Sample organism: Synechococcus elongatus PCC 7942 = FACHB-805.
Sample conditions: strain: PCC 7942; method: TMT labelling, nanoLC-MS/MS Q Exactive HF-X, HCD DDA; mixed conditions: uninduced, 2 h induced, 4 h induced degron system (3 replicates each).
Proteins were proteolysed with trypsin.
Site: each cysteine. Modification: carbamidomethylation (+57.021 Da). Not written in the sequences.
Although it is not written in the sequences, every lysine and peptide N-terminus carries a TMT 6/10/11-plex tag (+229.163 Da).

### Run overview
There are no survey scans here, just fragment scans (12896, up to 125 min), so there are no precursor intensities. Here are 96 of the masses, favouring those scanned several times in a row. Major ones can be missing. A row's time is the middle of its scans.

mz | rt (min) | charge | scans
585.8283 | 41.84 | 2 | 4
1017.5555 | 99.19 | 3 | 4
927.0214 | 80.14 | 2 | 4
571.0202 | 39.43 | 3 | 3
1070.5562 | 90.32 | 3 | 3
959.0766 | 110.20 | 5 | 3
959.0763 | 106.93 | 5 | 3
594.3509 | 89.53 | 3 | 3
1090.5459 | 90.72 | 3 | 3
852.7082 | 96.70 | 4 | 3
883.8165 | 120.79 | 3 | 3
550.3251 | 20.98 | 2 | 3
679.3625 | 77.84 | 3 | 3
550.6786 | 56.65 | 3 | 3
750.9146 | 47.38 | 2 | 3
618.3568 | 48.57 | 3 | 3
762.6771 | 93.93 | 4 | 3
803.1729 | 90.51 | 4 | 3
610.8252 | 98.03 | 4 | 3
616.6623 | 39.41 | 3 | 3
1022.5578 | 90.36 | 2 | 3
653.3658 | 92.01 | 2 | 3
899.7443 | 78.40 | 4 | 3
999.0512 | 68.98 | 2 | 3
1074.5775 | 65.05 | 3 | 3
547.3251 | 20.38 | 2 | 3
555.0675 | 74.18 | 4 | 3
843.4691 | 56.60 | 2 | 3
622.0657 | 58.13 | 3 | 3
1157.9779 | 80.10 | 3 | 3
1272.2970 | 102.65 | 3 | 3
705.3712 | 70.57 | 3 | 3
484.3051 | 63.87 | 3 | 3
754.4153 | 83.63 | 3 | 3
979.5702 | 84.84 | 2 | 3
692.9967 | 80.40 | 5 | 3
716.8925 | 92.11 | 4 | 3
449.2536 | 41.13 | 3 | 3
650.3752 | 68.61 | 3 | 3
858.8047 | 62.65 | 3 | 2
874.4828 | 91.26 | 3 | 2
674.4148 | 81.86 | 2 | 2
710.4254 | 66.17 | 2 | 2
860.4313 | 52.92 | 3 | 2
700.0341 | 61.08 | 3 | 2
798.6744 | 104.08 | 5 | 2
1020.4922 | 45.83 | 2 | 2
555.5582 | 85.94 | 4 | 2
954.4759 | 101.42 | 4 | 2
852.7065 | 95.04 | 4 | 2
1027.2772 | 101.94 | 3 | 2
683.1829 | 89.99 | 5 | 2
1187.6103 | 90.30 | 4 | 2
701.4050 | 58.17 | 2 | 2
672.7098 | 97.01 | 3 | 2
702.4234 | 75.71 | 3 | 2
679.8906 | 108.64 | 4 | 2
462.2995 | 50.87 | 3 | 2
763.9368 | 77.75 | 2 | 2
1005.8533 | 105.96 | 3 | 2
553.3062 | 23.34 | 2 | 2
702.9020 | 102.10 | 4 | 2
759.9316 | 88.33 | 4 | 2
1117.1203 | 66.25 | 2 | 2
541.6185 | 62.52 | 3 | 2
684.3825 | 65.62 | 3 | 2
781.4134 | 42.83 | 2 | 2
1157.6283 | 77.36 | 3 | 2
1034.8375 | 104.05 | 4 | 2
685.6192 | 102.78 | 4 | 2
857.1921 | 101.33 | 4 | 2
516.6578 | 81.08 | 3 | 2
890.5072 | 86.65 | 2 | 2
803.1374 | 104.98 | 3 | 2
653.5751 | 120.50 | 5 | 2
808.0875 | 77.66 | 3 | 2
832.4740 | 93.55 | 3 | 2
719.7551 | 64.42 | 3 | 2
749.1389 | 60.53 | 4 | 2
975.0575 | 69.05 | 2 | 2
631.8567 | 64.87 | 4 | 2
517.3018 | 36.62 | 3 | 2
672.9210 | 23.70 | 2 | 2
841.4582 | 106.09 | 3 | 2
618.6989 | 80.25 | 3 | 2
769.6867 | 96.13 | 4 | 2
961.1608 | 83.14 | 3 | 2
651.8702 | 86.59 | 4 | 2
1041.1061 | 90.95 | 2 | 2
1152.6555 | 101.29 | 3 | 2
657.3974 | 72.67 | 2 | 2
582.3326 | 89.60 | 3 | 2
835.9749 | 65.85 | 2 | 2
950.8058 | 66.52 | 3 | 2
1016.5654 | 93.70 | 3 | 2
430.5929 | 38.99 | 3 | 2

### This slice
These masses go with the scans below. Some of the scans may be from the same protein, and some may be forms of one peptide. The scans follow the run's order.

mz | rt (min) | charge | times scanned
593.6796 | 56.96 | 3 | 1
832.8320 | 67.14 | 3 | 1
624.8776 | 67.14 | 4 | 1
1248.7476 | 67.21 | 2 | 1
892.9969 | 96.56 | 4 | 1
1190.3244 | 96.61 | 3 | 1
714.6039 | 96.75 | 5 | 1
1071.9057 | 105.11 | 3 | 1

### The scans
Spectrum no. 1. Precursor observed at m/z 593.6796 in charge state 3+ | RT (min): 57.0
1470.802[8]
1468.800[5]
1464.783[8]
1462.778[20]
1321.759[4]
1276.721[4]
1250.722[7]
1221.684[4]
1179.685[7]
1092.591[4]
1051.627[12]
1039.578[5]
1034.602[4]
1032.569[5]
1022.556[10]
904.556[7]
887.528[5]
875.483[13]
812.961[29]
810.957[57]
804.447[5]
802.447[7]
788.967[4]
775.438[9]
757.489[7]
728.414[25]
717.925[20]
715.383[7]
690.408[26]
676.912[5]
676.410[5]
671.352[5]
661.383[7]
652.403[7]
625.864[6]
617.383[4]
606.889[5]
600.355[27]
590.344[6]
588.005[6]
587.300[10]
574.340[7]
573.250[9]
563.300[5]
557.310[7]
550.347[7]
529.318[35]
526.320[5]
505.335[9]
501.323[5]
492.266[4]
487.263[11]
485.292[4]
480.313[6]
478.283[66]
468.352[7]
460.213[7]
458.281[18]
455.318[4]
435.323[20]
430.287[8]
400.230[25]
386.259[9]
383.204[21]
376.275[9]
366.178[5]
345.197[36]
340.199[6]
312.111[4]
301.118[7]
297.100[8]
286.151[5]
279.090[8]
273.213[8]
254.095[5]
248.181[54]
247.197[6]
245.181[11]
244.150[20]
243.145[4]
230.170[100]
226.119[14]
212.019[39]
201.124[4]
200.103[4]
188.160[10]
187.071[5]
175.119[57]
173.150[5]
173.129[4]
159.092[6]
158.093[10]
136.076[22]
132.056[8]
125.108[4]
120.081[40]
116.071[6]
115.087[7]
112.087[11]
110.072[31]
Assigned peaks: 175.119: y(1) +R | 400.230: y(3) +PQ | 757.489: y(4) +K | 904.556: y(5) +F | 1051.627: y(6) +F | 526.320: y(6)(2+) | 1179.685: y(7) +Q | 590.344: y(7)(2+) | 1250.722: y(8) +A | 625.864: y(8)(2+) | 1321.759: y(9) +A | 661.383: y(9)(2+) | 717.925: y(10)(2+) +L | 345.197: b(1) +D | 458.281: b(2) +L | 529.318: b(3) +A | 600.355: b(4) +A | 728.414: b(5) +Q | 875.483: b(6) +F | 1022.556: b(7) +F | 690.408: b(8)(2+) +K | 158.093: y(1)-17 | 286.151: y(2)-17 | 383.204: y(3)-17 | 887.528: y(5)-17 | 1034.602: y(6)-17 | 430.287: a(2) | 501.323: a(3) | 588.005: p-17(3+) | 652.403: int. FFK | 112.087: immonium R-17 | 120.081: immonium F | 230.170: cleaved tag
Leading candidate: DLAAQFFKPQR, probability 99%
Protein: ORF1 (ORF1, Q07948)

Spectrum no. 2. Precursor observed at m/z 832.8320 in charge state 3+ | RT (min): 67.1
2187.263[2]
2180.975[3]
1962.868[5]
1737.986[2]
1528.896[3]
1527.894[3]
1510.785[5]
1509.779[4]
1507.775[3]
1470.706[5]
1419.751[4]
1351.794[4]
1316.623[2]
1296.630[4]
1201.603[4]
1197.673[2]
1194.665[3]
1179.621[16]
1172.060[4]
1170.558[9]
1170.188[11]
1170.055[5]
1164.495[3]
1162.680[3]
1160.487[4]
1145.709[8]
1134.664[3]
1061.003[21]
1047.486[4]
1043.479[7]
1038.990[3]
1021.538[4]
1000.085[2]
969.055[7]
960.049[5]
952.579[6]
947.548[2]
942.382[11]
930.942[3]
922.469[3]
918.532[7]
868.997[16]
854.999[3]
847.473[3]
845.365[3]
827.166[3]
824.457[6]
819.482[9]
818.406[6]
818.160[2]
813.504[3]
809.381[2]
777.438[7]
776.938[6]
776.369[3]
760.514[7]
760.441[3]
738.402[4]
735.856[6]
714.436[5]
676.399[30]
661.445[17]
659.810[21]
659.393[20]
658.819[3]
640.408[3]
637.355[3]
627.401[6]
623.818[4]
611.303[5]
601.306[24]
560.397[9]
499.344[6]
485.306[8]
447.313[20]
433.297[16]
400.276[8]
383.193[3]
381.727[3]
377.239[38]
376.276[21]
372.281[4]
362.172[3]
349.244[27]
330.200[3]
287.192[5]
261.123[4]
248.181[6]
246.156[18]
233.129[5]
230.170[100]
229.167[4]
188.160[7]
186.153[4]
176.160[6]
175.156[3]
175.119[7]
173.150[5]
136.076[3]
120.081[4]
Assigned peaks: 376.276: y(1) +K | 447.313: y(2) +A | 560.397: y(3) +I | 661.445: y(4) +T | 760.514: y(5) +V | 1145.709: y(10) | 1527.894: y(14) | 287.192: b(1) +G | 400.276: b(2) +L | 499.344: b(3) +V | 627.401: b(4) +Q | 714.436: b(5) +S | 813.504: b(6) +V | 485.306: b(7)(2+) +R | 1351.794: b(11) | 676.399: b(11)(2+) | 776.938: b(14)(2+) +GSG | 868.997: b(16)(2+) +LA | 918.532: b(17)(2+) +V | 969.055: b(18)(2+) +T | 952.579: b(7)-17 | 960.049: b(18)-18(2+) | 372.281: a(2) | 827.166: p-17(3+) | 383.193: int. PLGD | 230.170: cleaved tag | 777.438: b(14)(2+)+i | 1528.896: y(14)+i
Leading candidate: GLVQSVRPLGDGSGLAVTIAK, probability 99%
Protein: Carboxyl-terminal-processing protease (Synpcc7942_0712, Q31QC5)
Probably mixed in: FGSQCIVVAIDAR [z=2] - 175.119: y(1) | 246.156: y(2) | 809.381: b(5) | 922.469: b(6) | 1021.538: b(7) | 1419.751: b(11)

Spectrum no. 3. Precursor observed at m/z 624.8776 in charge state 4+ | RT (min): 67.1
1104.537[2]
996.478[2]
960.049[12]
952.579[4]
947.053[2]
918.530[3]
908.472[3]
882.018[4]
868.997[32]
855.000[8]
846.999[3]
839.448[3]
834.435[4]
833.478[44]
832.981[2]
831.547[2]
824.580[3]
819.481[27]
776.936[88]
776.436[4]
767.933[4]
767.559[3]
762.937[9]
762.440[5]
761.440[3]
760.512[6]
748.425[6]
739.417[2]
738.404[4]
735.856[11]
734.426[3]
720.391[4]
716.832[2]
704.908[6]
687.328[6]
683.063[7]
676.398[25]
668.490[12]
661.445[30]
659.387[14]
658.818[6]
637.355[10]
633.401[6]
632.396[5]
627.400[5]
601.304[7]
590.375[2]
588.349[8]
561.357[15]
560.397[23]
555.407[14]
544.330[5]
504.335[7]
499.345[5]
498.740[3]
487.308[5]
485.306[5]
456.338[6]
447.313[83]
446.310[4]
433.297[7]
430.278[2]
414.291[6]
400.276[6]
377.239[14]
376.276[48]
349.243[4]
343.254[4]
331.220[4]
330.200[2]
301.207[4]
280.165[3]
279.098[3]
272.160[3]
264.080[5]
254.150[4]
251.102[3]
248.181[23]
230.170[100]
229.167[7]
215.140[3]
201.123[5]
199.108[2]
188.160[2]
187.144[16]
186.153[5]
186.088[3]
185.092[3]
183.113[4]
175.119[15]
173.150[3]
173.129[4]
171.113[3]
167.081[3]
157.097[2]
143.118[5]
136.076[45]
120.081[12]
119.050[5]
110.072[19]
The same neutral mass as scan 2, in a different charge state and at about the same time. Shared peaks include that scan's b(14)(2+), b(16)(2+), b(17)(2+), y(1), y(2), y(3), y(4) and y(5).
Assigned peaks: 376.276: y(1) +K | 447.313: y(2) +A | 560.397: y(3) +I | 661.445: y(4) +T | 760.512: y(5) +V | 831.547: y(6) +A | 659.387: y(12)(2+) | 400.276: b(2) +GL | 499.345: b(3) +V | 627.400: b(4) +Q | 485.306: b(7)(2+) +SVR | 590.375: b(9)(2+) +PL | 676.398: b(11)(2+) +GD | 704.908: b(12)(2+) +G | 748.425: b(13)(2+) +S | 776.936: b(14)(2+) +G | 833.478: b(15)(2+) +L | 868.997: b(16)(2+) +A | 918.530: b(17)(2+) +V | 952.579: b(7)-17 | 739.417: b(13)-18(2+) | 767.933: b(14)-18(2+) | 960.049: b(18)-18(2+) | 143.118: int. LG-28 | 171.113: int. LG | 173.129: int. VT-28 | 183.113: int. VT-18 | 187.144: int. TI-28 | 201.123: int. VT | 215.140: int. TI | 254.150: int. AVT-18 | 272.160: int. AVT | 230.170: cleaved tag
Leading candidate: GLVQSVRPLGDGSGLAVTIAK, probability 98%
Protein: Carboxyl-terminal-processing protease (Synpcc7942_0712, Q31QC5)

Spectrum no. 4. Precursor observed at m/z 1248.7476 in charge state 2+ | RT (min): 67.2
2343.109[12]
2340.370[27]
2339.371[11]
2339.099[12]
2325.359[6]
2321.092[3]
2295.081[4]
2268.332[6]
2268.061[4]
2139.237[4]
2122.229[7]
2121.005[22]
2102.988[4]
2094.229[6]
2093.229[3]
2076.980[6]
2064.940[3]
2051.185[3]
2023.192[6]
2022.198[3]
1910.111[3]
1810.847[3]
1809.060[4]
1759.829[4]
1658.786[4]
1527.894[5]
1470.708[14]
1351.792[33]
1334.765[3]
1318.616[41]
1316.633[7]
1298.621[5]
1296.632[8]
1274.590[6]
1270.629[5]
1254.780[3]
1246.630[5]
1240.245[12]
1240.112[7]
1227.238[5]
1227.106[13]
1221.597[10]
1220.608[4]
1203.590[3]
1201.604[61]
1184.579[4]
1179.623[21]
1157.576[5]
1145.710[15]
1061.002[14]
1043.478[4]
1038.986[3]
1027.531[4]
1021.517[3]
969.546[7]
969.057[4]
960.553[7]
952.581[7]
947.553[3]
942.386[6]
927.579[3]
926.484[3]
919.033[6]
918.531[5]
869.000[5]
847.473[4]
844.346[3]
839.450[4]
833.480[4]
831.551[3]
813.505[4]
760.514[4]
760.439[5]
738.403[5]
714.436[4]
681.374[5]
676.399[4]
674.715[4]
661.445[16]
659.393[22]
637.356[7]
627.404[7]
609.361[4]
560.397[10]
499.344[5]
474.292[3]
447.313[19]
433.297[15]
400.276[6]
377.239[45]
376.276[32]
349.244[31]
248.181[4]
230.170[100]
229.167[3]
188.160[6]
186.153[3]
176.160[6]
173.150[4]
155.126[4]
The same neutral mass as scan 3, in a different charge state and at about the same time. Recurring here: that scan's b(16)(2+), b(17)(2+), y(1), y(2), y(3), y(4), y(5) and y(6).
Assigned peaks: 376.276: y(1) +K | 447.313: y(2) +A | 560.397: y(3) +I | 661.445: y(4) +T | 760.514: y(5) +V | 831.551: y(6) +A | 1145.710: y(10) | 1527.894: y(14) | 400.276: b(2) +GL | 499.344: b(3) +V | 627.404: b(4) +Q | 714.436: b(5) +S | 813.505: b(6) +V | 1351.792: b(11) | 676.399: b(11)(2+) | 833.480: b(15)(2+) | 869.000: b(16)(2+) +A | 918.531: b(17)(2+) +V | 969.057: b(18)(2+) +T | 952.581: b(7)-17 | 1334.765: b(11)-17 | 1240.245: p-17(2+) | 230.170: cleaved tag | 919.033: b(17)(2+)+i
Leading candidate: GLVQSVRPLGDGSGLAVTIAK, probability 99%
Protein: Carboxyl-terminal-processing protease (Synpcc7942_0712, Q31QC5)

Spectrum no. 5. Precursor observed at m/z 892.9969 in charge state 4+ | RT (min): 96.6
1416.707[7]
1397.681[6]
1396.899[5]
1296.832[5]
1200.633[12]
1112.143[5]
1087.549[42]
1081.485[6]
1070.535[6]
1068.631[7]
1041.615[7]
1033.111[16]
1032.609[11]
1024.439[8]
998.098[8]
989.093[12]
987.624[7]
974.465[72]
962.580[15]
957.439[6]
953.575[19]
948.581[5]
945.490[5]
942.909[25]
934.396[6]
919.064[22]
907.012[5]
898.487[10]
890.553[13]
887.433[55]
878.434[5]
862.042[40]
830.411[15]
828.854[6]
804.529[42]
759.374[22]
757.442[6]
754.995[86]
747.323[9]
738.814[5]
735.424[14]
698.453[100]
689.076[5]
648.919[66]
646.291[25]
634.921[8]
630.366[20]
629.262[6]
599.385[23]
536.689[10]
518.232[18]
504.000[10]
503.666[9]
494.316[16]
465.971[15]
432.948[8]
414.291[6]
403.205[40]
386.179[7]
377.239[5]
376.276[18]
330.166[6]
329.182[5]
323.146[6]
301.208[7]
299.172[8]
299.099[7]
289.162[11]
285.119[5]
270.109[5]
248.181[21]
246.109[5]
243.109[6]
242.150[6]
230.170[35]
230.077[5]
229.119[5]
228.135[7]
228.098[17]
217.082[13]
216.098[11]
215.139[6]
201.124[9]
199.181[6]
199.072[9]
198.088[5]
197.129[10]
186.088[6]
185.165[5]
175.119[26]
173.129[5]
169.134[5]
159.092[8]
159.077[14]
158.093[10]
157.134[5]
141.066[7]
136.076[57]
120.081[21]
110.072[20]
Assigned peaks: 175.119: y(1) +R | 289.162: y(2) +N | 403.205: y(3) +N | 518.232: y(4) +D | 646.291: y(5) +Q | 759.374: y(6) +L | 830.411: y(7) +A | 887.433: y(8) +G | 974.465: y(9) +S | 1087.549: y(10) +L | 1200.633: y(11) +I | 1416.707: y(13) +SE | 301.208: b(1) +A | 414.291: b(2) +L | 630.366: b(4) +TD | 987.624: b(5) +K | 494.316: b(5)(2+) | 599.385: b(7)(2+) +PL | 1296.832: b(8) +V | 648.919: b(8)(2+) | 698.453: b(9)(2+) +V | 754.995: b(10)(2+) +L | 804.529: b(11)(2+) +V | 862.042: b(12)(2+) +D | 890.553: b(13)(2+) +G | 919.064: b(14)(2+) +G | 962.580: b(15)(2+) +S | 998.098: b(16)(2+) +A | 1041.615: b(17)(2+) +S | 158.093: y(1)-17 | 386.179: y(3)-17 | 629.262: y(5)-17 | 957.439: y(9)-17 | 953.575: b(15)-18(2+) | 989.093: b(16)-18(2+) | 1032.609: b(17)-18(2+) | 1112.143: b(19)-17(2+) | 141.066: int. SA-18 | 159.077: int. SA | 173.129: int. LS-28 | 197.129: int. LT-18 | 198.088: int. GSA-18 | 199.072: int. TD-18 | 201.124: int. LS | 215.139: int. LT | 216.098: int. GSA | 217.082: int. TD | 228.098: int. SAS-18 | 230.077: int. DN | 242.150: int. LQ | 246.109: int. SAS | 329.182: int. LSGA | 330.166: int. LTD | 230.170: cleaved tag | 1033.111: b(17)-18(2+)+i
Leading candidate: ALTDKPLVVLVDGGSASASEILSGALQDNNR, probability 99%
Protein: Carboxyl-terminal-processing protease (Synpcc7942_0712, Q31QC5)

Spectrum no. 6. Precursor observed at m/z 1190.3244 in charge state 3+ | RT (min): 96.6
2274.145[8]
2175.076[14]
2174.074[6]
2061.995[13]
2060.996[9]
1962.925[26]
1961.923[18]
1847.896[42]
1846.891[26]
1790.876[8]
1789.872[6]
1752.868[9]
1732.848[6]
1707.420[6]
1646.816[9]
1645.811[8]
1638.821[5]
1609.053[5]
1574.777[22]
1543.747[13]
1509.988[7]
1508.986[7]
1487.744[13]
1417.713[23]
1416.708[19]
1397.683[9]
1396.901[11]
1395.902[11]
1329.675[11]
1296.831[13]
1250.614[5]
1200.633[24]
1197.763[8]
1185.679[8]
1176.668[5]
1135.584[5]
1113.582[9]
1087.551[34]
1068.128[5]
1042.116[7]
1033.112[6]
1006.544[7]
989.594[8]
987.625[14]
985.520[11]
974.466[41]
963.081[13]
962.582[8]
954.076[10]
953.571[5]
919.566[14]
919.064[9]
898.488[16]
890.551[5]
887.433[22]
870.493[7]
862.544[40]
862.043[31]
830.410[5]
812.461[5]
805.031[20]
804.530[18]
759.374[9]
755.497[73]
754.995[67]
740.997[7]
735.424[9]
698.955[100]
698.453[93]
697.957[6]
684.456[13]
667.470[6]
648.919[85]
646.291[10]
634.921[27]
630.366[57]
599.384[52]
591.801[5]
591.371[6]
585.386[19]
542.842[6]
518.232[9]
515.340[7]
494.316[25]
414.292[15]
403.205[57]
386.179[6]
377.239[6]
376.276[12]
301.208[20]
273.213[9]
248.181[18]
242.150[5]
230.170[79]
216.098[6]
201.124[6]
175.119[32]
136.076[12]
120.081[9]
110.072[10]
Same neutral mass as scan 5, in a different charge state and at about the same time. The peaks in common include that scan's y(5), y(6), y(7), y(8), y(9), y(10), y(11) and y(13).
Assigned peaks: 175.119: y(1) +R | 403.205: y(3) +NN | 518.232: y(4) +D | 646.291: y(5) +Q | 759.374: y(6) +L | 830.410: y(7) +A | 887.433: y(8) +G | 974.466: y(9) +S | 1087.551: y(10) +L | 1200.633: y(11) +I | 1329.675: y(12) +E | 1416.708: y(13) +S | 1487.744: y(14) +A | 1574.777: y(15) +S | 1645.811: y(16) +A | 1732.848: y(17) +S | 1789.872: y(18) +G | 1846.891: y(19) +G | 1961.923: y(20) +D | 2060.996: y(21) +V | 2174.074: y(22) +L | 301.208: b(1) +A | 414.292: b(2) +L | 515.340: b(3) +T | 630.366: b(4) +D | 987.625: b(5) +K | 494.316: b(5)(2+) | 542.842: b(6)(2+) +P | 1197.763: b(7) +L | 599.384: b(7)(2+) | 1296.831: b(8) +V | 648.919: b(8)(2+) | 1395.902: b(9) +V | 698.453: b(9)(2+) | 1508.986: b(10) +L | 754.995: b(10)(2+) | 804.530: b(11)(2+) +V | 862.043: b(12)(2+) +D | 890.551: b(13)(2+) +G | 919.064: b(14)(2+) +G | 962.582: b(15)(2+) +S | 386.179: y(3)-17 | 953.571: b(15)-18(2+) | 954.076: b(15)-17(2+) | 989.594: b(16)-17(2+) | 1068.128: b(18)-18(2+) | 1176.668: b(20)-17(2+) | 273.213: a(1) | 201.124: int. LS | 216.098: int. GSA | 242.150: int. LQ | 667.470: int. KPLV | 230.170: cleaved tag | 698.955: b(9)(2+)+i | 755.497: b(10)(2+)+i | 805.031: b(11)(2+)+i | 862.544: b(12)(2+)+i | 919.566: b(14)(2+)+i | 963.081: b(15)(2+)+i | 1396.901: b(9)+i | 1417.713: y(13)+i | 1509.988: b(10)+i | 1646.816: y(16)+i | 1790.876: y(18)+i | 1847.896: y(19)+i | 1962.925: y(20)+i | 2061.995: y(21)+i | 2175.076: y(22)+i
Leading candidate: ALTDKPLVVLVDGGSASASEILSGALQDNNR, probability 99%
Protein: Carboxyl-terminal-processing protease (Synpcc7942_0712, Q31QC5)

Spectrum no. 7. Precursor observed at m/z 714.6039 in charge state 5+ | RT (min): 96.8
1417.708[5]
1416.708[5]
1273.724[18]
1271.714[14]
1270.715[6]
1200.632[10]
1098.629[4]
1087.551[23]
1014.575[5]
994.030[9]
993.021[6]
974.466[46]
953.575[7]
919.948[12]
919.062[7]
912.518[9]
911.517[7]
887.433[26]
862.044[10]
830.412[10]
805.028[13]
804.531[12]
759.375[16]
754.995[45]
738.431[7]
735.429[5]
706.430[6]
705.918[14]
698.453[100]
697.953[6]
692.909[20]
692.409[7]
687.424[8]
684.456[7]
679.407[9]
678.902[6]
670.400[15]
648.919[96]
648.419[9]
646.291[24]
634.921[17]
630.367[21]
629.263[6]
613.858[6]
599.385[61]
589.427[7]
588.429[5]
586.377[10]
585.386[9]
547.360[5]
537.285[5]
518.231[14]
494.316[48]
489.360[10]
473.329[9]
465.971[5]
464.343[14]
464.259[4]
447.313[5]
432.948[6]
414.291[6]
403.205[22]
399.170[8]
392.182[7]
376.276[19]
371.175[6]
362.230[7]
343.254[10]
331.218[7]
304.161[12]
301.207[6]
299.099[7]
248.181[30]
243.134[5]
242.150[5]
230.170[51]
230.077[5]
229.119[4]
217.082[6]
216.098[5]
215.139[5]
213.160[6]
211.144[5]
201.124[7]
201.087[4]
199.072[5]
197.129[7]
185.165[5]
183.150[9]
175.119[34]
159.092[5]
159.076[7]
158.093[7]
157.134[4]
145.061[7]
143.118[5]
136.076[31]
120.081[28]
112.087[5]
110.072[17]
Same neutral mass as scan 5, in a different charge state and at about the same time. The peaks in common include scan 5's y(5), y(6), y(7), y(8), y(9), y(10), y(11) and y(13).
Assigned peaks: 175.119: y(1) +R | 403.205: y(3) +NN | 518.231: y(4) +D | 646.291: y(5) +Q | 759.375: y(6) +L | 830.412: y(7) +A | 887.433: y(8) +G | 974.466: y(9) +S | 1087.551: y(10) +L | 1200.632: y(11) +I | 1416.708: y(13) +SE | 301.207: b(1) +A | 414.291: b(2) +L | 630.367: b(4) +TD | 494.316: b(5)(2+) +K | 599.385: b(7)(2+) +PL | 648.919: b(8)(2+) +V | 698.453: b(9)(2+) +V | 754.995: b(10)(2+) +L | 804.531: b(11)(2+) +V | 862.044: b(12)(2+) +D | 919.062: b(14)(2+) +GG | 158.093: y(1)-17 | 629.263: y(5)-17 | 953.575: b(15)-18(2+) | 145.061: int. GS | 159.076: int. SA | 183.150: int. PL-28 | 185.165: int. LV-28 | 197.129: int. LT-18 | 199.072: int. TD-18 | 201.124: int. LS | 211.144: int. PL | 213.160: int. LV | 215.139: int. LT | 216.098: int. GSA | 217.082: int. TD | 230.077: int. DN | 242.150: int. LQ | 243.134: int. EI | 687.424: int. LTDK | 112.087: immonium R-17 | 230.170: cleaved tag | 805.028: b(11)(2+)+i | 1417.708: y(13)+i
Leading candidate: ALTDKPLVVLVDGGSASASEILSGALQDNNR, probability 90%
Protein: Carboxyl-terminal-processing protease (Synpcc7942_0712, Q31QC5)

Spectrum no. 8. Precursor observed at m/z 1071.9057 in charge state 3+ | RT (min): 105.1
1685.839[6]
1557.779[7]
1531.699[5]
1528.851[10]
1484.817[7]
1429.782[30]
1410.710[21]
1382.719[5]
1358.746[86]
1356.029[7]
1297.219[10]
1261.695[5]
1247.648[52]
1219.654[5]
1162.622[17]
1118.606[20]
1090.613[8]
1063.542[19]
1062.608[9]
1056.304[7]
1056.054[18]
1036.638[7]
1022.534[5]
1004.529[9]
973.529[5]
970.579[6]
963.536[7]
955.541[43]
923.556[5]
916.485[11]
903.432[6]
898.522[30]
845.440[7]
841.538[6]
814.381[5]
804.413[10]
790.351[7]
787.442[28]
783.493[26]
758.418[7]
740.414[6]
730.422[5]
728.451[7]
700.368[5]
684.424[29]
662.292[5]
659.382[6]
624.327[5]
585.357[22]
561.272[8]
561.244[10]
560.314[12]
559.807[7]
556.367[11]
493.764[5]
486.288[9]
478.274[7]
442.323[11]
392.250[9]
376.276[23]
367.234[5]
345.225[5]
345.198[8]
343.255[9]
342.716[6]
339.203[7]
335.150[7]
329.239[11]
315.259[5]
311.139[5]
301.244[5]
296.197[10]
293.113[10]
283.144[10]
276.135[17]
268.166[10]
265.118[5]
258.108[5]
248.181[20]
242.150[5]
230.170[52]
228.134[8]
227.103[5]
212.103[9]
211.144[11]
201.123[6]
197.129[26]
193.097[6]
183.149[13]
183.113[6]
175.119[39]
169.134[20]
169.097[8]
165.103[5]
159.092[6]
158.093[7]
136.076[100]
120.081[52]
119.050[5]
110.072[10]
Assigned peaks: 175.119: y(1) +R | 345.225: y(3) +GL | 560.314: y(6) +GSA | 659.382: y(7) +V | 730.422: y(8) +A | 787.442: y(9) +G | 916.485: y(10) +E | 1162.622: y(12) +VF | 1261.695: y(13) +V | 1358.746: y(14) +P | 1429.782: y(15) +A | 1528.851: y(16) +V | 329.239: b(1) +V | 442.323: b(2) +L | 556.367: b(3) +N | 684.424: b(4) +Q | 783.493: b(5) +V | 898.522: b(6) +D | 955.541: b(7) +G | 1118.606: b(8) +Y | 1247.648: b(9) +E | 1410.710: b(10) +Y | 1557.779: b(11) +F | 1685.839: b(12) +Q | 158.093: y(1)-17 | 301.244: a(1) | 1090.613: a(8) | 1219.654: a(9) | 1382.719: a(10) | 169.097: int. AP | 169.134: int. PV-28 | 197.129: int. PV | 228.134: int. LN | 242.150: int. AGL | 258.108: int. EGA | 265.118: int. YE-28 | 268.166: int. VAP | 276.135: int. FQ | 283.144: int. YF-28 | 293.113: int. YE | 296.197: int. PVV | 311.139: int. YF | 367.234: int. VAPV | 120.081: immonium F | 136.076: immonium Y | 230.170: cleaved tag
Leading candidate: VLNQVDGYEYFQVAPVVFEGAVGSAGLR, probability 99%
Protein: Uncharacterized protein SEN0022 (SEN0022, Q8GJL8)

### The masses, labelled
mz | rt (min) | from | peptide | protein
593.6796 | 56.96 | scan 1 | DLAAQFFKPQR | ORF1
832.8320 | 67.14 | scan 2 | GLVQSVRPLGDGSGLAVTIAK | Carboxyl-terminal-processing protease (Q31QC5)
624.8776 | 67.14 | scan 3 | GLVQSVRPLGDGSGLAVTIAK | Carboxyl-terminal-processing protease (Q31QC5)
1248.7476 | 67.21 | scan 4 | GLVQSVRPLGDGSGLAVTIAK | Carboxyl-terminal-processing protease (Q31QC5)
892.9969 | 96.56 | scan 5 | ALTDKPLVVLVDGGSASASEILSGALQDNNR | Carboxyl-terminal-processing protease (Q31QC5)
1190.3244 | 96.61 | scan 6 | ALTDKPLVVLVDGGSASASEILSGALQDNNR | Carboxyl-terminal-processing protease (Q31QC5)
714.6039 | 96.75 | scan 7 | ALTDKPLVVLVDGGSASASEILSGALQDNNR | Carboxyl-terminal-processing protease (Q31QC5)
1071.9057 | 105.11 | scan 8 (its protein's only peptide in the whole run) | VLNQVDGYEYFQVAPVVFEGAVGSAGLR | Uncharacterized protein SEN0022 (Q8GJL8) (rests on one peptide)

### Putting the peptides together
- Scans 2, 3, 4, 5, 6 and 7: 2 peptides of Carboxyl-terminal-processing protease (Synpcc7942_0712, Q31QC5). These scans cover residues 301-331 and 343-363 of its 425 residues.